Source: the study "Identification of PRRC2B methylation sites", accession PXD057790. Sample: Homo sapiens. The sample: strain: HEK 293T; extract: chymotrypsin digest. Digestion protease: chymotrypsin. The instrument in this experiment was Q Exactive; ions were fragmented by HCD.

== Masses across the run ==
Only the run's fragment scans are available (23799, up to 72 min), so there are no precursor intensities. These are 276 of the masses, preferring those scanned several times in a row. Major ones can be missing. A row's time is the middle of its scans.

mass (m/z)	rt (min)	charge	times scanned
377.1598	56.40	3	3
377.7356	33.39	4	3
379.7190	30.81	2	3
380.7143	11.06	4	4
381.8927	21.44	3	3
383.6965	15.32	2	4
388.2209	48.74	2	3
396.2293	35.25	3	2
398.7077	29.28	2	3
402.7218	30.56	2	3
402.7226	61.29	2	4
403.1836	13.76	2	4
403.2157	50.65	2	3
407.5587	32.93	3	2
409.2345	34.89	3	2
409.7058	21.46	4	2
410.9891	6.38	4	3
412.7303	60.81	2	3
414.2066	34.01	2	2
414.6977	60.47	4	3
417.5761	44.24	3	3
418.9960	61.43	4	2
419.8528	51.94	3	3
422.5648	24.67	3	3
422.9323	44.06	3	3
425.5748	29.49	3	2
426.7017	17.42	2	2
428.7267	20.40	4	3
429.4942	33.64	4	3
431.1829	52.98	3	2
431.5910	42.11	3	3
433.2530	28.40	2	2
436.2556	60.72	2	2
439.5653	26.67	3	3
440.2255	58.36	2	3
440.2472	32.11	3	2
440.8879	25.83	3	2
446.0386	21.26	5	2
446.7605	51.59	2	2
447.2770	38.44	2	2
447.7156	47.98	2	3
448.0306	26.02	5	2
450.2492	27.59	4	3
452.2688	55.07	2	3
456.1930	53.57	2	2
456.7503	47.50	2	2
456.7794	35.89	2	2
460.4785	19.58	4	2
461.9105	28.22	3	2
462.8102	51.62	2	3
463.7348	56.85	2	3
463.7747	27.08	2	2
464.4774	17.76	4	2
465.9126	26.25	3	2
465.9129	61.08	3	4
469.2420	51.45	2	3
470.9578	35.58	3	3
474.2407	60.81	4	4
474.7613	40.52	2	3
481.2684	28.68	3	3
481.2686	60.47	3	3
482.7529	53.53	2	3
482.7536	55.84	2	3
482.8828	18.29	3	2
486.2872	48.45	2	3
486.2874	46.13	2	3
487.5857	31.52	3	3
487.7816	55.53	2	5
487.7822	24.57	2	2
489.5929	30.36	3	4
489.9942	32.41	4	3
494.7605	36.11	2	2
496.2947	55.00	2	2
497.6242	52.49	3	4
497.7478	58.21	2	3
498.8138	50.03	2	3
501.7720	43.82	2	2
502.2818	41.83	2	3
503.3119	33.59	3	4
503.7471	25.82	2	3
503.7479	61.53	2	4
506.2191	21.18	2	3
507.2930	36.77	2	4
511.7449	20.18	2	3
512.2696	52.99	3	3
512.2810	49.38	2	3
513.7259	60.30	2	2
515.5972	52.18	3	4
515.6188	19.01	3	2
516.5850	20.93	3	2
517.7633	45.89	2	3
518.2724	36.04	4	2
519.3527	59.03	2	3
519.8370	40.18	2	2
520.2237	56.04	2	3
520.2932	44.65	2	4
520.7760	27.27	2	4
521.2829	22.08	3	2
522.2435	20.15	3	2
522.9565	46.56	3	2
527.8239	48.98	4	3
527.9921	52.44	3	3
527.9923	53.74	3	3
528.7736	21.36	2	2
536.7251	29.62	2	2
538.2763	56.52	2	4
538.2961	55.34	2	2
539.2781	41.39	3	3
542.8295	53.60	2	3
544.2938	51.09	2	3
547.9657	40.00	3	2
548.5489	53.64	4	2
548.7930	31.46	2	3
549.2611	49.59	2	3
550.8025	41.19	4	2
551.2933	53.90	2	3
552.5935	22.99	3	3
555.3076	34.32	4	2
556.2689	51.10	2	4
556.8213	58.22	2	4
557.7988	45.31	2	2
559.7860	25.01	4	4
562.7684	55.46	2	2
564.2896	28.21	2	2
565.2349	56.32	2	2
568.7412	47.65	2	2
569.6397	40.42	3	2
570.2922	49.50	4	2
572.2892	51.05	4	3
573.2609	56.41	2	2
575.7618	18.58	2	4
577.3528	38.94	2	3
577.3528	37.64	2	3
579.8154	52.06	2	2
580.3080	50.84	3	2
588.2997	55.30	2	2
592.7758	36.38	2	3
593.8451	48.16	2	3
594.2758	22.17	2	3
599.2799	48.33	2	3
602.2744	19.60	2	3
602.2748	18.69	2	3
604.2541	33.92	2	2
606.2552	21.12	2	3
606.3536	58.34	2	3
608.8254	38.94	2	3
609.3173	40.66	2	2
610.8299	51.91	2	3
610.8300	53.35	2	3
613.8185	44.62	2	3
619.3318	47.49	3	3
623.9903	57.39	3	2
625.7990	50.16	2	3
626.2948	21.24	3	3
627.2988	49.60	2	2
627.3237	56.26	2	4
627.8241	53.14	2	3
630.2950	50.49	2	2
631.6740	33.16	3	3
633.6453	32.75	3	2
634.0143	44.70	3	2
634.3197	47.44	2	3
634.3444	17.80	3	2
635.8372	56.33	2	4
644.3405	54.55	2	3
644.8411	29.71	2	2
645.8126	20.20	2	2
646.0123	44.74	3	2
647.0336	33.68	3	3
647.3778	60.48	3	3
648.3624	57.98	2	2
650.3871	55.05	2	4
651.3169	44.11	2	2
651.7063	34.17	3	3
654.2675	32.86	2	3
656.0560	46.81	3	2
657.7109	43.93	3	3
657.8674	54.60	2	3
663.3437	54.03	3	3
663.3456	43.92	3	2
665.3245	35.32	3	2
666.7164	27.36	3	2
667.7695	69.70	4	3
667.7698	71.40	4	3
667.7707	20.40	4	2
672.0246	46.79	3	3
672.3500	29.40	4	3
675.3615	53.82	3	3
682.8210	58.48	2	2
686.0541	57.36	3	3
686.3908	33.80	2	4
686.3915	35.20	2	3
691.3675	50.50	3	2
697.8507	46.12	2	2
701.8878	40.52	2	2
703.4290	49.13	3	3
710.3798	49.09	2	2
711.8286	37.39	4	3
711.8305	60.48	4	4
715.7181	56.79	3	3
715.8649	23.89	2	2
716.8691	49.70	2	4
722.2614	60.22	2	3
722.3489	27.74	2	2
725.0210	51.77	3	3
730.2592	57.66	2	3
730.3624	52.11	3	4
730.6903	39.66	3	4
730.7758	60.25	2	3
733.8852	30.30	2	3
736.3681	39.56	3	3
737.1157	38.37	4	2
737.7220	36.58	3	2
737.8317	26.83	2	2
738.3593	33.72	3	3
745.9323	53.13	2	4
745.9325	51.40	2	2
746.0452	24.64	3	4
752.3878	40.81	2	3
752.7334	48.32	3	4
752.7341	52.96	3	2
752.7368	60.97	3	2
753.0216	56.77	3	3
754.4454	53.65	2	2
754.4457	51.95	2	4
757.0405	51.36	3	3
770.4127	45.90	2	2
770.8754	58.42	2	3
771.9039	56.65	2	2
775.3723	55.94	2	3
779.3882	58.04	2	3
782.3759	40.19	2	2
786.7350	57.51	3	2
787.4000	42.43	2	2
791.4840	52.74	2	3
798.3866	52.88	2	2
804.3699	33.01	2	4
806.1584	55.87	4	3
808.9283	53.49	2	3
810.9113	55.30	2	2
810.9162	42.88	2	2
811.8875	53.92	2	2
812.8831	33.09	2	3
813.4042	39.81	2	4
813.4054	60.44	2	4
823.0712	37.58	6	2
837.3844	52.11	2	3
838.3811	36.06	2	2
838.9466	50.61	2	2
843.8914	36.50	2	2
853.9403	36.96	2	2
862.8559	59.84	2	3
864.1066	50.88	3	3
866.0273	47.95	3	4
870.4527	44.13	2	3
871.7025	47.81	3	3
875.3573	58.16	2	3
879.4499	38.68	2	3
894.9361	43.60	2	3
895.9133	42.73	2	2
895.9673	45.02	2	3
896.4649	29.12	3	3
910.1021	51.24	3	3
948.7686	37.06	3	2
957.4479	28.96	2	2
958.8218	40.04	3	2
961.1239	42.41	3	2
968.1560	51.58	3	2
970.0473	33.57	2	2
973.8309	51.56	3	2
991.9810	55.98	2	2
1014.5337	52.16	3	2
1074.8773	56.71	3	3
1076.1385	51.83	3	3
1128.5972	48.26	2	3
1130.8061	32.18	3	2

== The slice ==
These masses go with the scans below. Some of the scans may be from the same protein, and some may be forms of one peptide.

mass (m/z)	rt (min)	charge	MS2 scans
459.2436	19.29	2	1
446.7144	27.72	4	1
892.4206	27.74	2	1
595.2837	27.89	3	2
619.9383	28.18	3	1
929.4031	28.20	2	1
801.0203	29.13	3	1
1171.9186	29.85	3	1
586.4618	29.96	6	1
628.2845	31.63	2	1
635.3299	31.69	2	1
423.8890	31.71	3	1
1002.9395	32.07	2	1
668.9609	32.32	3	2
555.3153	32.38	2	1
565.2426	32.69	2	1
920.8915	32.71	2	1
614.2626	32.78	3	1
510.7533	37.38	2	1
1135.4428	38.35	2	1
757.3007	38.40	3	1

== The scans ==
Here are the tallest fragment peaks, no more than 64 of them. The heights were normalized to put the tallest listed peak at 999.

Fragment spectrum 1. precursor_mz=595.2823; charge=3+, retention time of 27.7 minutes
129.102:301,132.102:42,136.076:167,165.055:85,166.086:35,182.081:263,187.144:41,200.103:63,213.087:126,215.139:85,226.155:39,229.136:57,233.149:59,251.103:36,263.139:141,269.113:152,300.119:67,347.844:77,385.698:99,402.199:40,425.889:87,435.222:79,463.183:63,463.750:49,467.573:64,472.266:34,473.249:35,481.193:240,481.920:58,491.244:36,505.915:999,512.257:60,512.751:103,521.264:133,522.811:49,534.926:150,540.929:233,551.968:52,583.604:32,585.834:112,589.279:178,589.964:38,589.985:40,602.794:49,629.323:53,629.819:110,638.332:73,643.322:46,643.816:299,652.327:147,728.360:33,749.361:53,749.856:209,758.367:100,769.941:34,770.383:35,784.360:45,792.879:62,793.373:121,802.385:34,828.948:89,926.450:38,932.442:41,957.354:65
Peaks accounted for: 182.08 -> y1+ +Y; 269.11 -> y2+ +S; 481.19 -> y4+ +PD; 229.14 -> b4++; 770.38 -> b7+ +PTD; 385.70 -> b7++; 463.75 -> b8++ +R; 521.26 -> b9++ +D; 602.79 -> b10++ +Y; 652.33 -> b11++ +V; 758.37 -> b13++ +PD; 251.10 -> y2-H2O+; 463.18 -> y4-H2O+; 638.33 -> b6-NH3+; 512.26 -> b9-H2O++; 512.75 -> b9-NH3++; 643.32 -> b11-H2O++; 643.82 -> b11-NH3++; 749.36 -> b13-H2O++; 749.86 -> b13-NH3++; 792.88 -> b14-H2O++; 793.37 -> b14-NH3++; 589.28 -> precursor-H2O+++; 213.09 -> PD internal; 263.14 -> YV internal; 300.12 -> PDS internal; 136.08 -> imm. Y
Leading candidate: GSRRPTDRDYVPDSY (0.99)

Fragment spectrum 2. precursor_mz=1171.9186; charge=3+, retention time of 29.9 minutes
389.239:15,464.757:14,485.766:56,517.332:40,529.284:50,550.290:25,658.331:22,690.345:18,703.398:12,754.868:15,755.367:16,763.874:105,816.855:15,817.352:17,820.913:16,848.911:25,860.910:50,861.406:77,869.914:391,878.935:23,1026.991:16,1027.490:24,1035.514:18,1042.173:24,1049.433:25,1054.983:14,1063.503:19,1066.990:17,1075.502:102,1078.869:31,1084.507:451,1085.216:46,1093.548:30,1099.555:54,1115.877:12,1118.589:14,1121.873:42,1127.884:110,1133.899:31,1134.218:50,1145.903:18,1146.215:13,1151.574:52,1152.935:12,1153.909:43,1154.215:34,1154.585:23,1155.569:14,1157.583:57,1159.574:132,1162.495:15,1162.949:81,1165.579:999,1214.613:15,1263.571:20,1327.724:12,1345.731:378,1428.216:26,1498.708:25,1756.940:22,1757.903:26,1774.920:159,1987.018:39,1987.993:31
Peaks accounted for: 389.24 -> y3+ +KEL; 517.33 -> y4+ +K; 703.40 -> y6+ +GE; 1345.73 -> y14+; 1774.92 -> y18+; 1428.22 -> y28++; 1099.56 -> y31+++ +RRE; 529.28 -> b4+; 658.33 -> b5+ +E; 485.77 -> b7++ +RR; 550.29 -> b8++ +E; 763.87 -> b13++; 869.91 -> b15++ +PD; 1026.99 -> b18++ +SQV; 1084.51 -> b19++ +D; 1498.71 -> b29++; 1327.72 -> y14-H2O+; 1757.90 -> y18-NH3+; 690.35 -> b12-H2O++; 754.87 -> b13-H2O++; 755.37 -> b13-NH3++; 860.91 -> b15-H2O++; 861.41 -> b15-NH3++; 1075.50 -> b19-H2O++; 1165.58 -> precursor-H2O+++; 1027.49 -> b18++ 13C
Leading candidate: SERRERREGPGSEPDSQVDGGLSGASLGEKKEL as its M+1 isotope (0.90)

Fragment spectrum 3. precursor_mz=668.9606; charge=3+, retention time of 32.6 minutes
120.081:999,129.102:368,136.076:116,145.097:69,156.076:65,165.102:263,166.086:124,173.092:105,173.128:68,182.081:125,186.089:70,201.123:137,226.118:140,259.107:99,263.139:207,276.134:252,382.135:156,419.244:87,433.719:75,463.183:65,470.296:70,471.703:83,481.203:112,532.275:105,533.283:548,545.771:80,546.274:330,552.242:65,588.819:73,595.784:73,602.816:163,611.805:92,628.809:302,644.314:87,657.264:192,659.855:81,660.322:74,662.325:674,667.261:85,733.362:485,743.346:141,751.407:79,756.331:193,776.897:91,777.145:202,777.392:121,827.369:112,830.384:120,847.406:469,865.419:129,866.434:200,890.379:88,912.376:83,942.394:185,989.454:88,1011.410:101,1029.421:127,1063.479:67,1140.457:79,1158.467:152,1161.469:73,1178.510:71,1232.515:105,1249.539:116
Peaks accounted for: 166.09 -> y1+ +F; 263.14 -> y2+ +P; 419.24 -> y3+ +R; 533.28 -> y4+ +N; 662.33 -> y5+ +E; 733.36 -> y6+ +A; 847.41 -> y7+ +N; 1063.48 -> y9+ +SE; 1178.51 -> y10+ +D; 1249.54 -> y11+ +A; 743.35 -> y13++ +HV; 276.13 -> b2+ +FQ; 657.26 -> b5+ +DEH; 756.33 -> b6+ +V; 827.37 -> b7+ +A; 942.39 -> b8+ +D; 471.70 -> b8++; 1029.42 -> b9+ +S; 1158.47 -> b10+ +E; 644.31 -> y5-H2O+; 830.38 -> y7-NH3+; 1232.52 -> y11-NH3+; 259.11 -> b2-NH3+; 463.18 -> b8-NH3++; 1011.41 -> b9-H2O+; 1140.46 -> b10-H2O+; 186.09 -> NA internal; 382.14 -> DEH internal; 481.20 -> DEHV internal; 120.08 -> imm. F
Leading candidate: FQDEHVADSENAENRPF (0.99)

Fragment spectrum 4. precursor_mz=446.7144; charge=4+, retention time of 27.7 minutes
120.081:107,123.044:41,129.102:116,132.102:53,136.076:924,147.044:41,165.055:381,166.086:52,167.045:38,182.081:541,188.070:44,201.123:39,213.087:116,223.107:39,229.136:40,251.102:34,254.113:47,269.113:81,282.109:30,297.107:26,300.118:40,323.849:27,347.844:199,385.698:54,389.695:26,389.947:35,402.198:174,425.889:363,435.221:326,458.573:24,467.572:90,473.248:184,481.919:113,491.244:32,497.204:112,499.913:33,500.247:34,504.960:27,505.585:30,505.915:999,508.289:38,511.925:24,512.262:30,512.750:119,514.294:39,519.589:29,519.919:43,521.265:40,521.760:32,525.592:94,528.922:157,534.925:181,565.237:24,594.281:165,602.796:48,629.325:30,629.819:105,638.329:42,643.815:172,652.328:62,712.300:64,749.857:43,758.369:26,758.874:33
Same neutral mass as scan 1, at another charge and at about the same time. Recurring here: that scan's b4++, b7++, b9++, b10++, b11++, b13++, y1+ and y2+.
Peaks accounted for: 182.08 -> y1+ +Y; 269.11 -> y2+ +S; 565.24 -> y9++; 229.14 -> b4++; 385.70 -> b7++ +PTD; 521.27 -> b9++ +RD; 347.84 -> b9+++; 602.80 -> b10++ +Y; 402.20 -> b10+++; 652.33 -> b11++ +V; 435.22 -> b11+++; 467.57 -> b12+++ +P; 758.37 -> b13++ +D; 505.92 -> b13+++; 534.93 -> b14+++ +S; 251.10 -> y2-H2O+; 512.26 -> b9-H2O++; 512.75 -> b9-NH3++; 594.28 -> b10-NH3++; 643.82 -> b11-NH3++; 749.86 -> b13-NH3++; 213.09 -> PD internal; 282.11 -> PDS-H2O internal; 300.12 -> PDS internal; 136.08 -> imm. Y; 758.87 -> b13++ 13C
Leading candidate: GSRRPTDRDYVPDSY (0.99)

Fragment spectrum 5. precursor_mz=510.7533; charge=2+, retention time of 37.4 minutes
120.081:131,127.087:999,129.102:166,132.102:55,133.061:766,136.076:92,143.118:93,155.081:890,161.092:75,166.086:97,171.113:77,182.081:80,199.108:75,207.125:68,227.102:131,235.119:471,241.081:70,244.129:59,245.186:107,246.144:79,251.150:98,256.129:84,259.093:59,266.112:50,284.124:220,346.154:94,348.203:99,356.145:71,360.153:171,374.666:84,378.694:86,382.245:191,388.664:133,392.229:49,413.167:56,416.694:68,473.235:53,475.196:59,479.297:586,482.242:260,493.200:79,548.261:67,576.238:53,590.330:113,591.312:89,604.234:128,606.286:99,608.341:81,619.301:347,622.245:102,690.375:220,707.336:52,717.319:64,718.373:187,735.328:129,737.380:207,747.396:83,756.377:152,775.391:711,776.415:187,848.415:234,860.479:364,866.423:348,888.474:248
Peaks accounted for: 132.10 -> y1+ +L; 245.19 -> y2+ +L; 382.25 -> y3+ +H; 479.30 -> y4+ +P; 608.34 -> y5+ +E; 737.38 -> y6+ +E; 866.42 -> y7+ +E; 482.24 -> y8++ +P; 155.08 -> b2+ +GP; 284.12 -> b3+ +E; 413.17 -> b4+ +E; 388.66 -> b7++ +EPH; 590.33 -> y5-H2O+; 848.42 -> y7-H2O+; 473.24 -> y8-H2O++; 266.11 -> b3-H2O+; 127.09 -> a2+; 256.13 -> a3+; 199.11 -> PE-CO internal; 207.13 -> PH-CO internal; 227.10 -> PE internal; 235.12 -> PH internal; 241.08 -> EE-H2O internal; 251.15 -> HL internal; 259.09 -> EE internal; 348.20 -> PHL internal; 356.15 -> PEE internal
Leading candidate: GPEEEPHLL (0.99)

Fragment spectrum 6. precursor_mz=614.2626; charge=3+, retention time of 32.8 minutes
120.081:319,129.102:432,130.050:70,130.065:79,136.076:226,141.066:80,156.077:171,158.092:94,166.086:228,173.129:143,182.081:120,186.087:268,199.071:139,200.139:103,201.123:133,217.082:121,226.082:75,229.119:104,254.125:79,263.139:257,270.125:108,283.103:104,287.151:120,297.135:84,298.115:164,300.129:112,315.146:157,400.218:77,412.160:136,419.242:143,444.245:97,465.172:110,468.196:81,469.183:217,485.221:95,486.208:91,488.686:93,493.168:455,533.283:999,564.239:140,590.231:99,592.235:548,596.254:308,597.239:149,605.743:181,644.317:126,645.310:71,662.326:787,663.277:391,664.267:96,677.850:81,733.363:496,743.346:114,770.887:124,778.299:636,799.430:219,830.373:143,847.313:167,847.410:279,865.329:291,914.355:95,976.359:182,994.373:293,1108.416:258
Relative to scan 3, this peptide measures about 164.09 Da lighter. The peaks in common include that scan's y1+, y2+, y3+, y4+, y5+, y6+, y7+ and y13++. Shifted by that mass: that scan's b5+ to 493.17 (b4+ here), b6+ to 592.24 (b5+ here), b7+ to 663.28 (b6+ here), b8+ to 778.30 (b7+ here), b9+ to 865.33 (b8+ here).
Peaks accounted for: 166.09 -> y1+ +F; 263.14 -> y2+ +P; 419.24 -> y3+ +R; 533.28 -> y4+ +N; 662.33 -> y5+ +E; 733.36 -> y6+ +A; 847.41 -> y7+ +N; 743.35 -> y13++; 493.17 -> b4+; 592.24 -> b5+ +V; 663.28 -> b6+ +A; 778.30 -> b7+ +D; 865.33 -> b8+ +S; 994.37 -> b9+ +E; 1108.42 -> b10+ +N; 590.23 -> b11++ +A; 644.32 -> y5-H2O+; 830.37 -> y7-NH3+; 976.36 -> b9-H2O+; 488.69 -> b9-H2O++; 199.07 -> a2+; 465.17 -> a4+; 564.24 -> a5+; 158.09 -> NA-CO internal; 186.09 -> NA internal; 217.08 -> SE internal; 120.08 -> imm. F
Leading candidate: (-17.03)-QDEHVADSENAENRPF (0.99)

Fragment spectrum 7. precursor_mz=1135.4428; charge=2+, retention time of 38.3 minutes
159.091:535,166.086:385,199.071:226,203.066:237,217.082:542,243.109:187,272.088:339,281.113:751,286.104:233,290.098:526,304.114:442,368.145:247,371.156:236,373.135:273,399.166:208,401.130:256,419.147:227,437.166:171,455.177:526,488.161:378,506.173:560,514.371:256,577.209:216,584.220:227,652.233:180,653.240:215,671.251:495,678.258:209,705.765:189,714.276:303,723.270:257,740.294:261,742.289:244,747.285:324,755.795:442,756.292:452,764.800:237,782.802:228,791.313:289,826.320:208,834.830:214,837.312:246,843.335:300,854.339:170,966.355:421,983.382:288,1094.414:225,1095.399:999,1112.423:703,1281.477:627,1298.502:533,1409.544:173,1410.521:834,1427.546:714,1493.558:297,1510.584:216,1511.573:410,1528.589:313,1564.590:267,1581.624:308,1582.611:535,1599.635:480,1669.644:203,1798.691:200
Peaks accounted for: 166.09 -> y1+ +F; 281.11 -> y2+ +D; 368.15 -> y3+ +S; 455.18 -> y4+ +S; 584.22 -> y5+ +E; 671.25 -> y6+ +S; 742.29 -> y7+ +A; 843.34 -> y8+ +T; 243.11 -> b2+ +QN; 740.29 -> b7+; 854.34 -> b8+ +N; 983.38 -> b9+ +E; 1112.42 -> b10+ +E; 1298.50 -> b11+ +W; 1427.55 -> b12+ +E; 714.28 -> b12++; 1528.59 -> b13+ +T; 764.80 -> b13++; 1599.64 -> b14+ +A; 437.17 -> y4-H2O+; 653.24 -> y6-H2O+; 399.17 -> b4-H2O+; 652.23 -> b6-NH3+; 723.27 -> b7-NH3+; 837.31 -> b8-NH3+; 966.36 -> b9-NH3+; 1094.41 -> b10-H2O+; 1095.40 -> b10-NH3+; 1281.48 -> b11-NH3+; 1409.54 -> b12-H2O+; 1410.52 -> b12-NH3+; 705.77 -> b12-NH3++; 1510.58 -> b13-H2O+; 1511.57 -> b13-NH3+; 755.80 -> b13-H2O++; 756.29 -> b13-NH3++; 1581.62 -> b14-H2O+; 1582.61 -> b14-NH3+; 791.31 -> b14-H2O++; 1669.64 -> b15-NH3+; 834.83 -> b15-H2O++; 1798.69 -> b16-NH3+; 199.07 -> SE-H2O internal; 203.07 -> SD internal; 217.08 -> SE internal; 272.09 -> SSD-H2O internal; 286.10 -> SES-H2O internal; 290.10 -> SSD internal; 304.11 -> SES internal; 373.14 -> NEE internal; 159.09 -> imm. W
Leading candidate: QNSSDHANEEWETASESSDF (0.99)

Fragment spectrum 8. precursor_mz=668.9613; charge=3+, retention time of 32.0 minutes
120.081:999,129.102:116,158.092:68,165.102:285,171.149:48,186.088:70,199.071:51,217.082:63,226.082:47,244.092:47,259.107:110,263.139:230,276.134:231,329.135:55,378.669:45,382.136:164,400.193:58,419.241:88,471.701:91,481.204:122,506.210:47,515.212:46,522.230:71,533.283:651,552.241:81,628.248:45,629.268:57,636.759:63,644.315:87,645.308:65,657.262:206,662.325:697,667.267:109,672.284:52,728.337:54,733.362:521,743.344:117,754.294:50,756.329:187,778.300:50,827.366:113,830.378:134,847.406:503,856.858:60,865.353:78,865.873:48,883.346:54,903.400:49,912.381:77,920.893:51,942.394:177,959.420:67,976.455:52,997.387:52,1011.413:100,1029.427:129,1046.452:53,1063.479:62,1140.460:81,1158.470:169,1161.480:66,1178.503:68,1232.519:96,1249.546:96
The same precursor as scan 3. Shared peaks include scan 3's y4+, y5+, y6+, y7+, y9+, y10+, y11+ and y13++.
Peaks accounted for: 263.14 -> y2+ +PF; 419.24 -> y3+ +R; 533.28 -> y4+ +N; 662.33 -> y5+ +E; 733.36 -> y6+ +A; 847.41 -> y7+ +N; 976.46 -> y8+ +E; 1063.48 -> y9+ +S; 1178.50 -> y10+ +D; 1249.55 -> y11+ +A; 743.34 -> y13++ +HV; 276.13 -> b2+ +FQ; 657.26 -> b5+ +DEH; 329.14 -> b5++; 756.33 -> b6+ +V; 378.67 -> b6++; 827.37 -> b7+ +A; 942.39 -> b8+ +D; 471.70 -> b8++; 1029.43 -> b9+ +S; 515.21 -> b9++; 1158.47 -> b10+ +E; 636.76 -> b11++ +N; 672.28 -> b12++ +A; 644.32 -> y5-H2O+; 830.38 -> y7-NH3+; 959.42 -> y8-NH3+; 1046.45 -> y9-NH3+; 1161.48 -> y10-NH3+; 1232.52 -> y11-NH3+; 856.86 -> y15-NH3++; 920.89 -> y16-NH3++; 259.11 -> b2-NH3+; 1011.41 -> b9-H2O+; 506.21 -> b9-H2O++; 1140.46 -> b10-H2O+; 628.25 -> b11-NH3++; 629.27 -> a5+; 728.34 -> a6+; 158.09 -> NA-CO internal; 186.09 -> NA internal; 199.07 -> SE-H2O internal; 217.08 -> SE internal; 244.09 -> QD internal; 382.14 -> DEH internal; 400.19 -> ENR internal; 481.20 -> DEHV internal; 120.08 -> imm. F
Leading candidate: FQDEHVADSENAENRPF (0.99)

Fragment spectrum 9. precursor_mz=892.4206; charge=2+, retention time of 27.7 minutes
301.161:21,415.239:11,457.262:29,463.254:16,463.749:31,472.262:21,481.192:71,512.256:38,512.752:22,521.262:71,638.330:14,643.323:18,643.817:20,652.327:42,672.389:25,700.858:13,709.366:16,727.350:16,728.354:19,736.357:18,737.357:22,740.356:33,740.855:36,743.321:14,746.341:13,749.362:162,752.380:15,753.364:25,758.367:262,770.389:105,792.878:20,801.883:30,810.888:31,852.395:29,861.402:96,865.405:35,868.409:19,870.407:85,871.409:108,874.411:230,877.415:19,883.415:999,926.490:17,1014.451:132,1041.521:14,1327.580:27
The same neutral mass as scan 1, at another charge and at about the same time. The peaks in common include that scan's b7+, b8++, b9++, b11++, b13++ and y4+.
Peaks accounted for: 481.19 -> y4+; 743.32 -> y6+ +YV; 1014.45 -> y8+ +RD; 1327.58 -> y11+ +PTD; 301.16 -> b3+ +GSR; 457.26 -> b4+ +R; 770.39 -> b7+ +PTD; 926.49 -> b8+ +R; 463.75 -> b8++; 1041.52 -> b9+ +D; 521.26 -> b9++; 652.33 -> b11++ +YV; 700.86 -> b12++ +P; 758.37 -> b13++ +D; 801.88 -> b14++ +S; 638.33 -> b6-NH3+; 752.38 -> b7-H2O+; 753.36 -> b7-NH3+; 512.26 -> b9-H2O++; 512.75 -> b9-NH3++; 643.32 -> b11-H2O++; 643.82 -> b11-NH3++; 749.36 -> b13-H2O++; 792.88 -> b14-H2O++; 883.42 -> precursor-H2O++
Leading candidate: GSRRPTDRDYVPDSY (0.99)

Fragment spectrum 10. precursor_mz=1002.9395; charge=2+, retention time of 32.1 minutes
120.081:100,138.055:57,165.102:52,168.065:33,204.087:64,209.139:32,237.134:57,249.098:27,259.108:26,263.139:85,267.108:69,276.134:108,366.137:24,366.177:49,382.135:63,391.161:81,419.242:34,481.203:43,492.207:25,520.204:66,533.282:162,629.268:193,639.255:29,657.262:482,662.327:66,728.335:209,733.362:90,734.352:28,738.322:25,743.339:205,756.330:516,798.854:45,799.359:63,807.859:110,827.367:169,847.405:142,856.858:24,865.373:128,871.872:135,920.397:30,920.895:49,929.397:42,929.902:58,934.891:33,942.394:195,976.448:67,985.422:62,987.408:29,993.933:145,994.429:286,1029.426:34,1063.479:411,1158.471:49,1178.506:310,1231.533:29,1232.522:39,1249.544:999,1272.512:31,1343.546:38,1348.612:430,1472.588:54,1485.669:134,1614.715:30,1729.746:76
The same neutral mass as scan 8, at another charge and at about the same time. Recurring here: scan 8's y5+, y6+, y7+, y8+, y9+, y10+, y11+ and y13++.
Peaks accounted for: 263.14 -> y2+ +PF; 419.24 -> y3+ +R; 533.28 -> y4+ +N; 662.33 -> y5+ +E; 733.36 -> y6+ +A; 847.41 -> y7+ +N; 976.45 -> y8+ +E; 1063.48 -> y9+ +S; 1178.51 -> y10+ +D; 1249.54 -> y11+ +A; 1348.61 -> y12+ +V; 1485.67 -> y13+ +H; 743.34 -> y13++; 1614.72 -> y14+ +E; 807.86 -> y14++; 1729.75 -> y15+ +D; 865.37 -> y15++; 929.40 -> y16++ +Q; 276.13 -> b2+ +FQ; 391.16 -> b3+ +D; 520.20 -> b4+ +E; 657.26 -> b5+ +H; 756.33 -> b6+ +V; 827.37 -> b7+ +A; 942.39 -> b8+ +D; 1029.43 -> b9+ +S; 1158.47 -> b10+ +E; 1272.51 -> b11+ +N; 1343.55 -> b12+ +A; 1472.59 -> b13+ +E; 871.87 -> b15++ +NR; 920.40 -> b16++ +P; 1231.53 -> y11-H2O+; 1232.52 -> y11-NH3+; 798.85 -> y14-H2O++; 856.86 -> y15-NH3++; 920.90 -> y16-NH3++; 259.11 -> b2-NH3+; 639.26 -> b5-H2O+; 738.32 -> b6-H2O+; 492.21 -> a4+; 629.27 -> a5+; 728.34 -> a6+; 993.93 -> precursor-H2O++; 994.43 -> precursor-NH3++; 209.14 -> HV-CO internal; 237.13 -> HV internal; 249.10 -> EH-H2O internal; 267.11 -> EH internal; 366.18 -> EHV internal; 382.14 -> DEH internal; 481.20 -> DEHV internal; 120.08 -> imm. F; 799.36 -> y14-H2O++ 13C; 929.90 -> y16++ 13C
Leading candidate: FQDEHVADSENAENRPF (0.99)

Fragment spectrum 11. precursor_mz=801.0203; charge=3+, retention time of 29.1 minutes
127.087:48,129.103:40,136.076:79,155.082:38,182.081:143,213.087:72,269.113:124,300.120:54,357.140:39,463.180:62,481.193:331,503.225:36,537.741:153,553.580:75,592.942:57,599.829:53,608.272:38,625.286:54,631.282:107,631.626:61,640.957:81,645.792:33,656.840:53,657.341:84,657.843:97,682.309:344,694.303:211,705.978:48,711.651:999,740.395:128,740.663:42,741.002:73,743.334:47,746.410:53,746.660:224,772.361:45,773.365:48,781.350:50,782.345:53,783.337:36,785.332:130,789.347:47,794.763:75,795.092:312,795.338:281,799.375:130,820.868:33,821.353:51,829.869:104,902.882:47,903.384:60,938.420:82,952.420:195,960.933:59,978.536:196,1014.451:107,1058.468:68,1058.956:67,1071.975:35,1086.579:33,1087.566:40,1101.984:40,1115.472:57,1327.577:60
Relative to scan 4, the neutral mass is about 617.21 Da heavier. Recurring here: scan 4's y1+ and y2+. Moved by the same mass, divided by the ion's charge: that scan's b4++ to 537.74 (b10++ here), b7++ to 694.30 (b13++ here), b9++ to 829.87 (b15++ here), b11++ to 960.93 (b17++ here).
Peaks accounted for: 182.08 -> y1+ +Y; 269.11 -> y2+ +S; 481.19 -> y4+ +PD; 1014.45 -> y8+; 1327.58 -> y11+ +PTD; 155.08 -> b2+ +GP; 357.14 -> b4+ +SD; 537.74 -> b10++; 694.30 -> b13++ +PTD; 772.36 -> b14++ +R; 829.87 -> b15++ +D; 960.93 -> b17++ +YV; 463.18 -> y4-H2O+; 1115.47 -> y19-NH3++; 820.87 -> b15-H2O++; 821.35 -> b15-NH3++; 902.88 -> b16-NH3++; 952.42 -> b17-NH3++; 1058.47 -> b19-NH3++; 1101.98 -> b20-NH3++; 127.09 -> a2+; 795.34 -> precursor-NH3+++; 300.12 -> PSD internal; 136.08 -> imm. Y; 903.38 -> b16-NH3++ 13C
Leading candidate: GPSDTC(+57.02)GSRRPTDRDYVPDSY (0.90)

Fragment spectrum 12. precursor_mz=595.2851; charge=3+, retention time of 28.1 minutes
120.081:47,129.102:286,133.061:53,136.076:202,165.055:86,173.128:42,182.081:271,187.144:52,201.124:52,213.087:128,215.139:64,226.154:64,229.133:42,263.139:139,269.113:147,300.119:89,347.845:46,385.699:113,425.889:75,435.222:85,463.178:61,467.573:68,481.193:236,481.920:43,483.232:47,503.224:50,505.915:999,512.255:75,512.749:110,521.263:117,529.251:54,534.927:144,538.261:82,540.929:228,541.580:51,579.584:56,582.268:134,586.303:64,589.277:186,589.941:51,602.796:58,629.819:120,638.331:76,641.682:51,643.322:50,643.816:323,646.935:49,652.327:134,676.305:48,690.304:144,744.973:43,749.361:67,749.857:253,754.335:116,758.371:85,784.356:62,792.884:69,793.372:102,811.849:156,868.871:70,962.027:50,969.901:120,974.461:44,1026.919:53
The same neutral mass as scan 4, in a different charge state and at about the same time. Recurring here: that scan's b4++, b7++, b9++, b10++, b11++, b13++, y1+ and y2+.
Peaks accounted for: 182.08 -> y1+ +Y; 269.11 -> y2+ +S; 481.19 -> y4+ +PD; 229.13 -> b4++; 385.70 -> b7++ +PTD; 521.26 -> b9++ +RD; 602.80 -> b10++ +Y; 652.33 -> b11++ +V; 758.37 -> b13++ +PD; 463.18 -> y4-H2O+; 638.33 -> b6-NH3+; 512.26 -> b9-H2O++; 512.75 -> b9-NH3++; 643.32 -> b11-H2O++; 643.82 -> b11-NH3++; 749.36 -> b13-H2O++; 749.86 -> b13-NH3++; 792.88 -> b14-H2O++; 793.37 -> b14-NH3++; 589.28 -> precursor-H2O+++; 300.12 -> PDS internal; 136.08 -> imm. Y
Leading candidate: GSRRPTDRDYVPDSY (0.99)

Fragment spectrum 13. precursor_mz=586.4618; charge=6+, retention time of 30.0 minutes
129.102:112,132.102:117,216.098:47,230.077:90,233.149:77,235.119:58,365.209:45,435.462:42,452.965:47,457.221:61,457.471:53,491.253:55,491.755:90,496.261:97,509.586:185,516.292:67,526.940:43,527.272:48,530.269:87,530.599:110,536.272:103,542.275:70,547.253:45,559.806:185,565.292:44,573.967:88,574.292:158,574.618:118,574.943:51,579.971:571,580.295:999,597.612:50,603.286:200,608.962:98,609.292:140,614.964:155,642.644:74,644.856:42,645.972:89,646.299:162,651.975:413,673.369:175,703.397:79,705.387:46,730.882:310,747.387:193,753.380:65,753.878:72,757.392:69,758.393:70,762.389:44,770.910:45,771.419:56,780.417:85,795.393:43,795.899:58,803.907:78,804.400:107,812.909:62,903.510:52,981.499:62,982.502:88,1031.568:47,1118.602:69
Peaks accounted for: 132.10 -> y1+ +L; 703.40 -> y6+; 903.51 -> y8+ +SL; 1031.57 -> y10+ +GA; 516.29 -> y10++; 1118.60 -> y11+ +S; 559.81 -> y11++; 644.86 -> y13++ +GL; 673.37 -> y14++ +G; 730.88 -> y15++ +D; 780.42 -> y16++ +V; 509.59 -> b13+++; 609.29 -> b16+++ +PDS; 651.98 -> b17+++ +Q; 771.42 -> y16-H2O++; 216.10 -> SGA internal; 230.08 -> DGG internal
Leading candidate: SERRERREGPGSEPDSQVDGGLSGASLGEKKEL as its M+1 isotope (0.90)

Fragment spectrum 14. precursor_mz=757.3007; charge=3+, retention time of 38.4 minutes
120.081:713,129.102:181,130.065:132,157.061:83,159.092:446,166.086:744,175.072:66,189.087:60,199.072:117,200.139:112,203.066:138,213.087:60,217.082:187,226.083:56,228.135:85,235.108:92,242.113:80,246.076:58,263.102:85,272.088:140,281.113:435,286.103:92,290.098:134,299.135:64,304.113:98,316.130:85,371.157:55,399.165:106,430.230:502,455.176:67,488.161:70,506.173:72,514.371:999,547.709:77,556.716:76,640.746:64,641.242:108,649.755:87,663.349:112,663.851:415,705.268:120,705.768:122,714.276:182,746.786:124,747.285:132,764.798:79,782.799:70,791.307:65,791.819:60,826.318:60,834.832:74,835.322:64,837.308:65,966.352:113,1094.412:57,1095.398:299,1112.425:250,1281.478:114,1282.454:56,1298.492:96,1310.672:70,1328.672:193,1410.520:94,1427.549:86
The same neutral mass as scan 7, at another charge and at about the same time. Recurring here: scan 7's b10+, b11+, b12+, b12++, b13++, y1+, y2+ and y4+.
Peaks accounted for: 166.09 -> y1+ +F; 281.11 -> y2+ +D; 455.18 -> y4+ +SS; 1112.43 -> b10+; 556.72 -> b10++; 1298.49 -> b11+ +W; 649.76 -> b11++; 1427.55 -> b12+ +E; 714.28 -> b12++; 764.80 -> b13++ +T; 263.10 -> y2-H2O+; 226.08 -> b2-NH3+; 399.17 -> b4-H2O+; 837.31 -> b8-NH3+; 966.35 -> b9-NH3+; 1094.41 -> b10-H2O+; 1095.40 -> b10-NH3+; 547.71 -> b10-H2O++; 1281.48 -> b11-NH3+; 640.75 -> b11-H2O++; 641.24 -> b11-NH3++; 1410.52 -> b12-NH3+; 705.27 -> b12-H2O++; 705.77 -> b12-NH3++; 791.31 -> b14-H2O++; 834.83 -> b15-H2O++; 835.32 -> b15-NH3++; 157.06 -> SS-H2O internal; 175.07 -> SS internal; 189.09 -> SE-CO internal; 199.07 -> SE-H2O internal; 203.07 -> SD internal; 217.08 -> SE internal; 272.09 -> SSD-H2O internal; 286.10 -> SES-H2O internal; 290.10 -> SSD internal; 304.11 -> SES internal; 316.13 -> EW internal; 120.08 -> imm. F; 159.09 -> imm. W
Leading candidate: QNSSDHANEEWETASESSDF (0.90)

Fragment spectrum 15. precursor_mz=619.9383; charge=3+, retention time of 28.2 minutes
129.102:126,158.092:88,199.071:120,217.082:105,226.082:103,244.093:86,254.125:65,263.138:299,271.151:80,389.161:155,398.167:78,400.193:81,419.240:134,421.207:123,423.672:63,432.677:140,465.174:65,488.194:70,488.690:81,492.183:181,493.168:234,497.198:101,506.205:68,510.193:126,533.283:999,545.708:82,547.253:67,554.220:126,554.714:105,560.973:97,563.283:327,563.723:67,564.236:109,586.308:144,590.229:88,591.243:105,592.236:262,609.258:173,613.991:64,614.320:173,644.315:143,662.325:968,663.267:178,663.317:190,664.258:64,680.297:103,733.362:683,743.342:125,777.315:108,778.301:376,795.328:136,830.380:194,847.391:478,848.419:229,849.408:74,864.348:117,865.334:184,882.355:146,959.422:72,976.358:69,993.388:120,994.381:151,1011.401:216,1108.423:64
Against scan 6, the neutral mass is about 17.03 Da heavier. Recurring here: that scan's y2+, y3+, y4+, y5+, y6+ and y13++. Shifted by that mass: that scan's b4+ to 510.19, b5+ to 609.26, b6+ to 680.30, b7+ to 795.33, b8+ to 882.36.
Peaks accounted for: 263.14 -> y2+ +PF; 419.24 -> y3+ +R; 533.28 -> y4+ +N; 662.33 -> y5+ +E; 733.36 -> y6+ +A; 743.34 -> y13++; 244.09 -> b2+ +QD; 510.19 -> b4+ +EH; 609.26 -> b5+ +V; 680.30 -> b6+ +A; 795.33 -> b7+ +D; 398.17 -> b7++; 882.36 -> b8+ +S; 1011.40 -> b9+ +E; 506.21 -> b9++; 663.27 -> b12++ +NAE; 644.32 -> y5-H2O+; 830.38 -> y7-NH3+; 959.42 -> y8-NH3+; 226.08 -> b2-H2O+; 492.18 -> b4-H2O+; 493.17 -> b4-NH3+; 591.24 -> b5-H2O+; 592.24 -> b5-NH3+; 777.32 -> b7-H2O+; 778.30 -> b7-NH3+; 389.16 -> b7-H2O++; 864.35 -> b8-H2O+; 865.33 -> b8-NH3+; 432.68 -> b8-H2O++; 993.39 -> b9-H2O+; 994.38 -> b9-NH3+; 497.20 -> b9-H2O++; 1108.42 -> b10-NH3+; 554.22 -> b10-H2O++; 554.71 -> b10-NH3++; 590.23 -> b11-NH3++; 199.07 -> SE-H2O internal; 217.08 -> SE internal; 271.15 -> NR internal; 400.19 -> ENR internal
Leading candidate: QDEHVADSENAENRPF (0.99)

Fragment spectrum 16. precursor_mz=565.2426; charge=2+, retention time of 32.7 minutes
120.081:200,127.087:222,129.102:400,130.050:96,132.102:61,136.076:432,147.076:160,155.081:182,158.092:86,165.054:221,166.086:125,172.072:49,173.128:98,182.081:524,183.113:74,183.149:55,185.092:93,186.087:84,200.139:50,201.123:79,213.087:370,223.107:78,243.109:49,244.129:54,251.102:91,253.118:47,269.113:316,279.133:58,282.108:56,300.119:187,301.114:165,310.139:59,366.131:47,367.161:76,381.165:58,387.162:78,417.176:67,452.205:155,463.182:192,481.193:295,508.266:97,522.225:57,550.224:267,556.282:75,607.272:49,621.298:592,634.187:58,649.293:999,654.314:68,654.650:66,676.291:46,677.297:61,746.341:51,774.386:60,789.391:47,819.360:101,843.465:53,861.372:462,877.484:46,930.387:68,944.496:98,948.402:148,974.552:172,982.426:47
Relative to scan 1, this peptide measures about 654.35 Da lighter. Recurring here: scan 1's y1+, y2+ and y4+.
Peaks accounted for: 182.08 -> y1+ +Y; 269.11 -> y2+ +S; 481.19 -> y4+ +PD; 387.16 -> b3+ +DRD; 550.22 -> b4+ +Y; 649.29 -> b5+ +V; 746.34 -> b6+ +P; 861.37 -> b7+ +D; 948.40 -> b8+ +S; 251.10 -> y2-H2O+; 366.13 -> y3-H2O+; 463.18 -> y4-H2O+; 930.39 -> b8-H2O+; 621.30 -> a5+; 185.09 -> PD-CO internal; 213.09 -> PD internal; 282.11 -> PDS-H2O internal; 300.12 -> PDS internal; 136.08 -> imm. Y
Leading candidate: DRDYVPDSY (0.99)

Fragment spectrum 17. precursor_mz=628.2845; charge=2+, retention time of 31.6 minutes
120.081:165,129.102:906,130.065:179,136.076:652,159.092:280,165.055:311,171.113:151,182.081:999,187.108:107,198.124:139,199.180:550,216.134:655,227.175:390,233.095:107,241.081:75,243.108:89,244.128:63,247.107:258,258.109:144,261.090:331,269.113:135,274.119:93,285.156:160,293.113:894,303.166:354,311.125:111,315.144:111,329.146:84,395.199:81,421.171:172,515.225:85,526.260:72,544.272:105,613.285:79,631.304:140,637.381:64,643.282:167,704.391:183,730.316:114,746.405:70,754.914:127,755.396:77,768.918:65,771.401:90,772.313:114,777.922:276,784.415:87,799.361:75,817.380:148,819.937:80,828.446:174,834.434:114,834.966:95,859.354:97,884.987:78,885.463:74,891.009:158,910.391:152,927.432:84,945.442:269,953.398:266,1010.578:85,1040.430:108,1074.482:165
Peaks accounted for: 182.08 -> y1+ +Y; 311.13 -> y2+ +E; 953.40 -> y8+; 1040.43 -> y9+ +S; 216.13 -> b2+ +SK; 303.17 -> b3+ +S; 544.27 -> b6+ +PGS; 631.30 -> b7+ +S; 817.38 -> b8+ +W; 945.44 -> b9+ +Q; 1074.48 -> b10+ +E; 293.11 -> y2-H2O+; 421.17 -> y3-H2O+; 198.12 -> b2-H2O+; 285.16 -> b3-H2O+; 526.26 -> b6-H2O+; 927.43 -> b9-H2O+; 258.11 -> QE internal; 274.12 -> SW internal; 315.14 -> WQ internal; 329.15 -> SPGS internal; 515.23 -> PGSSW internal; 643.28 -> PGSSWQ internal; 136.08 -> imm. Y; 159.09 -> imm. W
Leading candidate: SKSPGSSWQEY (0.99)

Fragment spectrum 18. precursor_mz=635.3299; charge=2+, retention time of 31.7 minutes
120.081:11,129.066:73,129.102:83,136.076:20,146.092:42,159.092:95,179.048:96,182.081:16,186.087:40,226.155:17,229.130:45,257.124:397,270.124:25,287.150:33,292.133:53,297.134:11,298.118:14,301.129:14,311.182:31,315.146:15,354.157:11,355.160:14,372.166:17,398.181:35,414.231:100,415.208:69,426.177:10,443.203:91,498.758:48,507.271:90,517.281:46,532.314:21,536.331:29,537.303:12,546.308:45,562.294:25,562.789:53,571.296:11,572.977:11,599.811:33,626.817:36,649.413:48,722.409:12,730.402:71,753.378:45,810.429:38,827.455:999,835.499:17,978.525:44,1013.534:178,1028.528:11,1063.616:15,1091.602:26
Peaks accounted for: 179.05 -> y1+ +C(+57.02); 292.13 -> y2+ +L; 517.28 -> y4+ +PK; 730.40 -> y6+ +GR; 827.46 -> y7+ +P; 414.23 -> y7++; 1013.53 -> y8+ +W; 507.27 -> y8++; 571.30 -> y9++ +Q; 599.81 -> y10++ +G; 129.07 -> b2+ +AG; 257.12 -> b3+ +Q; 443.20 -> b4+ +W; 753.38 -> b7+ +PGR; 978.53 -> b9+ +PK; 1091.60 -> b10+ +L; 546.31 -> b10++; 810.43 -> y7-NH3+; 498.76 -> y8-NH3++; 562.79 -> y9-NH3++; 426.18 -> b4-NH3+; 537.30 -> b10-H2O++; 229.13 -> a3+; 415.21 -> a4+; 1063.62 -> a10+; 626.82 -> precursor-NH3++; 186.09 -> GQ internal; 226.16 -> PK internal; 287.15 -> QW-CO internal; 311.18 -> PGR internal; 315.15 -> QW internal; 372.17 -> GQW internal; 536.33 -> PGRPK internal; 649.41 -> PGRPKL internal; 159.09 -> imm. W
Leading candidate: AGQWPGRPKLC(+57.02) (0.99)

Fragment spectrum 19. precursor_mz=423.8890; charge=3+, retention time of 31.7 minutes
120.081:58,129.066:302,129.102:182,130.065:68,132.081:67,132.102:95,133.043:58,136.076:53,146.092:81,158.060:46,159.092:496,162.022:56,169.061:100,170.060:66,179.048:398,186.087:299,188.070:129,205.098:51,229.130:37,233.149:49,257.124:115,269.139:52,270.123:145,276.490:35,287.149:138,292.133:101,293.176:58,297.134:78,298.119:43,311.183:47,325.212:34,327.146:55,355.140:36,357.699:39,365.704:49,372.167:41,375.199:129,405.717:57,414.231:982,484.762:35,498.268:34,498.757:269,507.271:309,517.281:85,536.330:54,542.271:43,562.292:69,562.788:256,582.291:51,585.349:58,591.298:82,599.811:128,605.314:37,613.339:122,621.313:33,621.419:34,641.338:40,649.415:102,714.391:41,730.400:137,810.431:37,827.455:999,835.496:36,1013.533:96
Same neutral mass as scan 18, in a different charge state and at about the same time. The peaks in common include scan 18's y2+, y4+, y6+, y7+, y7++, y8+, y8++ and y10++.
Peaks accounted for: 179.05 -> y1+ +C(+57.02); 292.13 -> y2+ +L; 517.28 -> y4+ +PK; 730.40 -> y6+ +GR; 365.70 -> y6++; 827.46 -> y7+ +P; 414.23 -> y7++; 1013.53 -> y8+ +W; 507.27 -> y8++; 599.81 -> y10++ +GQ; 129.07 -> b2+ +AG; 257.12 -> b3+ +Q; 810.43 -> y7-NH3+; 405.72 -> y7-NH3++; 498.76 -> y8-NH3++; 562.79 -> y9-NH3++; 591.30 -> y10-NH3++; 229.13 -> a3+; 186.09 -> GQ internal; 311.18 -> PGR internal; 372.17 -> GQW internal; 536.33 -> PGRPK internal; 649.42 -> PGRPKL internal; 133.04 -> imm. C(cam); 159.09 -> imm. W
Leading candidate: AGQWPGRPKLC(+57.02) (0.99)

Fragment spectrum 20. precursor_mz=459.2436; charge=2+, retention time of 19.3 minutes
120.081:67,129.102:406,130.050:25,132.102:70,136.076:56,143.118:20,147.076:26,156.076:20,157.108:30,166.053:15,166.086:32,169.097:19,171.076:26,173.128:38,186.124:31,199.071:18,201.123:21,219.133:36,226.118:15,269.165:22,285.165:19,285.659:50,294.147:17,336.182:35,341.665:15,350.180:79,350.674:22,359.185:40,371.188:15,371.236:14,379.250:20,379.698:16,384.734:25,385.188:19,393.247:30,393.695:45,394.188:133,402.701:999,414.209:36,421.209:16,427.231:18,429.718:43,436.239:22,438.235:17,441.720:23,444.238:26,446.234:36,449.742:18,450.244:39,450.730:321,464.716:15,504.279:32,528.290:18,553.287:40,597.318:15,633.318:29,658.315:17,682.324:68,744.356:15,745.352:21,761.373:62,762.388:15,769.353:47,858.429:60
Peaks accounted for: 132.10 -> y1+ +L; 219.13 -> y2+ +S; 504.28 -> y4+ +RE; 633.32 -> y5+ +E; 761.37 -> y6+ +Q; 285.17 -> b2+ +RQ; 414.21 -> b3+ +E; 285.66 -> b4++ +R; 350.18 -> b5++ +E; 393.70 -> b6++ +S; 201.12 -> y2-H2O+; 744.36 -> y6-NH3+; 553.29 -> b4-NH3+; 682.32 -> b5-NH3+; 341.67 -> b5-NH3++; 769.35 -> b6-NH3+; 385.19 -> b6-NH3++; 450.24 -> precursor-H2O++; 450.73 -> precursor-NH3++
Leading candidate: RQERESL (0.95)

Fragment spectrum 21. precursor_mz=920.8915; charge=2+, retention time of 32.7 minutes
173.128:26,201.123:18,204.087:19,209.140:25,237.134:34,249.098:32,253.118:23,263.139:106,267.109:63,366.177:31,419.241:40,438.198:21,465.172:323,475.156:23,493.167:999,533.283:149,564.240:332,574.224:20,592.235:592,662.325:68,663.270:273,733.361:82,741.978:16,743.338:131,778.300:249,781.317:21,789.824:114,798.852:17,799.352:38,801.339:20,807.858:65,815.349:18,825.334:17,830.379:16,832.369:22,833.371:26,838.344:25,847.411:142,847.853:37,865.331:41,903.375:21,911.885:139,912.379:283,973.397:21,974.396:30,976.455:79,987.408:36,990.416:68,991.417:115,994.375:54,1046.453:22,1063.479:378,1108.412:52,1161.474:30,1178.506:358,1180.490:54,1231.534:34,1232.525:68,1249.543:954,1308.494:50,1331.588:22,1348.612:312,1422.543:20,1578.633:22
Same neutral mass as scan 6, at another charge and at about the same time. Recurring here: scan 6's b10+, y2+, y3+, y4+, y5+, y6+, y7+ and y13++.
Peaks accounted for: 263.14 -> y2+ +PF; 419.24 -> y3+ +R; 533.28 -> y4+ +N; 662.33 -> y5+ +E; 733.36 -> y6+ +A; 847.41 -> y7+ +N; 976.46 -> y8+ +E; 1063.48 -> y9+ +S; 1178.51 -> y10+ +D; 1249.54 -> y11+ +A; 1348.61 -> y12+ +V; 743.34 -> y13++ +H; 807.86 -> y14++ +E; 493.17 -> b4+; 592.24 -> b5+ +V; 663.27 -> b6+ +A; 778.30 -> b7+ +D; 865.33 -> b8+ +S; 994.38 -> b9+ +E; 1108.41 -> b10+ +N; 1308.49 -> b12+ +AE; 1422.54 -> b13+ +N; 1578.63 -> b14+ +R; 789.82 -> b14++; 838.34 -> b15++ +P; 830.38 -> y7-NH3+; 1046.45 -> y9-NH3+; 1161.47 -> y10-NH3+; 1231.53 -> y11-H2O+; 1232.53 -> y11-NH3+; 1331.59 -> y12-NH3+; 798.85 -> y14-H2O++; 799.35 -> y14-NH3++; 475.16 -> b4-H2O+; 574.22 -> b5-H2O+; 781.32 -> b14-NH3++; 465.17 -> a4+; 564.24 -> a5+; 911.89 -> precursor-H2O++; 912.38 -> precursor-NH3++; 209.14 -> HV-CO internal; 237.13 -> HV internal; 249.10 -> EH-H2O internal; 267.11 -> EH internal; 366.18 -> EHV internal
Leading candidate: (-17.03)-QDEHVADSENAENRPF (0.99)

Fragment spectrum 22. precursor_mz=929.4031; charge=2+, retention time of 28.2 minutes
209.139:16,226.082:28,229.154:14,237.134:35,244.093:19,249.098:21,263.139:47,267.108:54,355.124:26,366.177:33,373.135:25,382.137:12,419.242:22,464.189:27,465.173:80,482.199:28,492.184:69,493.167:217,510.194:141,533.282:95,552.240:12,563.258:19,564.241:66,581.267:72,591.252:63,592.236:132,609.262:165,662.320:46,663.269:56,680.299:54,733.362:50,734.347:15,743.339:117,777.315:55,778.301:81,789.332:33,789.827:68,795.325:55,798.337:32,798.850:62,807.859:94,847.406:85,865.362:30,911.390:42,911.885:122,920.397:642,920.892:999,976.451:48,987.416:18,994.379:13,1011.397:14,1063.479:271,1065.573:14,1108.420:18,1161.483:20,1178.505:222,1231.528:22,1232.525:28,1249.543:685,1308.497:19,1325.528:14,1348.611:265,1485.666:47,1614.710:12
The same neutral mass as scan 15, at another charge and at about the same time. The peaks in common include that scan's b9+, b12++, y2+, y3+, y4+, y5+, y6+ and y13++.
Peaks accounted for: 263.14 -> y2+ +PF; 419.24 -> y3+ +R; 533.28 -> y4+ +N; 662.32 -> y5+ +E; 733.36 -> y6+ +A; 847.41 -> y7+ +N; 976.45 -> y8+ +E; 1063.48 -> y9+ +S; 1178.51 -> y10+ +D; 1249.54 -> y11+ +A; 1348.61 -> y12+ +V; 1485.67 -> y13+ +H; 743.34 -> y13++; 1614.71 -> y14+ +E; 807.86 -> y14++; 244.09 -> b2+ +QD; 373.14 -> b3+ +E; 510.19 -> b4+ +H; 609.26 -> b5+ +V; 680.30 -> b6+ +A; 795.33 -> b7+ +D; 1011.40 -> b9+ +SE; 1325.53 -> b12+ +NAE; 663.27 -> b12++; 798.34 -> b14++ +NR; 1161.48 -> y10-NH3+; 1231.53 -> y11-H2O+; 1232.53 -> y11-NH3+; 798.85 -> y14-H2O++; 226.08 -> b2-H2O+; 355.12 -> b3-H2O+; 492.18 -> b4-H2O+; 493.17 -> b4-NH3+; 591.25 -> b5-H2O+; 592.24 -> b5-NH3+; 777.32 -> b7-H2O+; 778.30 -> b7-NH3+; 994.38 -> b9-NH3+; 1108.42 -> b10-NH3+; 1308.50 -> b12-NH3+; 789.33 -> b14-H2O++; 789.83 -> b14-NH3++; 482.20 -> a4+; 581.27 -> a5+; 920.40 -> precursor-H2O++; 920.89 -> precursor-NH3++; 209.14 -> HV-CO internal; 237.13 -> HV internal; 249.10 -> EH-H2O internal; 267.11 -> EH internal; 366.18 -> EHV internal; 382.14 -> DEH internal
Leading candidate: QDEHVADSENAENRPF (0.99)

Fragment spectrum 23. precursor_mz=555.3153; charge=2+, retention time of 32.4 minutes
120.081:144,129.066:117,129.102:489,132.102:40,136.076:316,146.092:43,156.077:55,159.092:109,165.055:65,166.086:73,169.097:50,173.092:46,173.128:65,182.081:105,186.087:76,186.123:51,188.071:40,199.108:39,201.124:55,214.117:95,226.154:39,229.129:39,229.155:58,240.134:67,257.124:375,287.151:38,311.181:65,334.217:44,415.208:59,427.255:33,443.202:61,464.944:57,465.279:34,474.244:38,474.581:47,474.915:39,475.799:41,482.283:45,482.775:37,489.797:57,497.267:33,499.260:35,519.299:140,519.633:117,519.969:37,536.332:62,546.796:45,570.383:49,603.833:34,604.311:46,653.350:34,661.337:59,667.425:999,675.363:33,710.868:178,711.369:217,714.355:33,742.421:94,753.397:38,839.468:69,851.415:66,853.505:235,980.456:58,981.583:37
Against scan 19, the neutral mass is about 160.03 Da lighter. Recurring here: that scan's b2+ and b3+. Shifted by that mass, divided by the ion's charge: scan 19's y2+ to 132.10 (y1+ here), y7+ to 667.43 (y6+ here), y7++ to 334.22 (y6++ here), y8+ to 853.51 (y7+ here), y8++ to 427.26 (y7++ here).
Peaks accounted for: 132.10 -> y1+ +L; 667.43 -> y6+; 334.22 -> y6++; 853.51 -> y7+ +W; 427.26 -> y7++; 129.07 -> b2+ +AG; 257.12 -> b3+ +Q; 443.20 -> b4+ +W; 482.78 -> y8-NH3++; 229.13 -> a3+; 415.21 -> a4+; 546.80 -> precursor-NH3++; 311.18 -> PGR internal; 536.33 -> PGRPK internal; 159.09 -> imm. W
Leading candidate: AGQWPGRPKL (0.90)

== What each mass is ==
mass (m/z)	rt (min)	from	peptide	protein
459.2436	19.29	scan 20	RQERESL	PRRC2B
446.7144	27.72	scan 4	GSRRPTDRDYVPDSY	PRRC2B
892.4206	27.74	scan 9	GSRRPTDRDYVPDSY	PRRC2B
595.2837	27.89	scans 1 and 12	GSRRPTDRDYVPDSY	PRRC2B
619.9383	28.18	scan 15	QDEHVADSENAENRPF	PRRC2B
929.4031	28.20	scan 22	QDEHVADSENAENRPF	PRRC2B
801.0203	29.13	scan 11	GPSDTC(+57.02)GSRRPTDRDYVPDSY	PRRC2B
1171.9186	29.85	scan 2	SERRERREGPGSEPDSQVDGGLSGASLGEKKEL as its M+1 isotope	PRRC2B
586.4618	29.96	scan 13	SERRERREGPGSEPDSQVDGGLSGASLGEKKEL as its M+1 isotope	PRRC2B
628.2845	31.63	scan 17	SKSPGSSWQEY	PRRC2B
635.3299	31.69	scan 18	AGQWPGRPKLC(+57.02)	PRRC2B
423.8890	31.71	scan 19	AGQWPGRPKLC(+57.02)	PRRC2B
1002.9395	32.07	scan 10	FQDEHVADSENAENRPF	PRRC2B
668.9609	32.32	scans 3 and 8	FQDEHVADSENAENRPF	PRRC2B
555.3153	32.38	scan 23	AGQWPGRPKL	PRRC2B
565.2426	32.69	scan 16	DRDYVPDSY	PRRC2B
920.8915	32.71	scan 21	(-17.03)-QDEHVADSENAENRPF	PRRC2B
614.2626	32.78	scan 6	(-17.03)-QDEHVADSENAENRPF	PRRC2B
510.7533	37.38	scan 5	GPEEEPHLL	PRRC2B
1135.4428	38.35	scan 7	QNSSDHANEEWETASESSDF	PRRC2B
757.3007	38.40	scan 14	QNSSDHANEEWETASESSDF	PRRC2B

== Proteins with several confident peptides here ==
- Scans 1, 2, 3, 4, 5, 6, 7, 8, 9, 10, 11, 12, 13, 14, 15, 16, 17, 18, 19, 20, 21, 22 and 23: 12 peptides of Protein PRRC2B (PRRC2B, Q5JSZ5). These scans cover residues 1229-1260, 1283-1299, 1317-1323, 1327-1346 and 1364-1416 of its 2229 residues.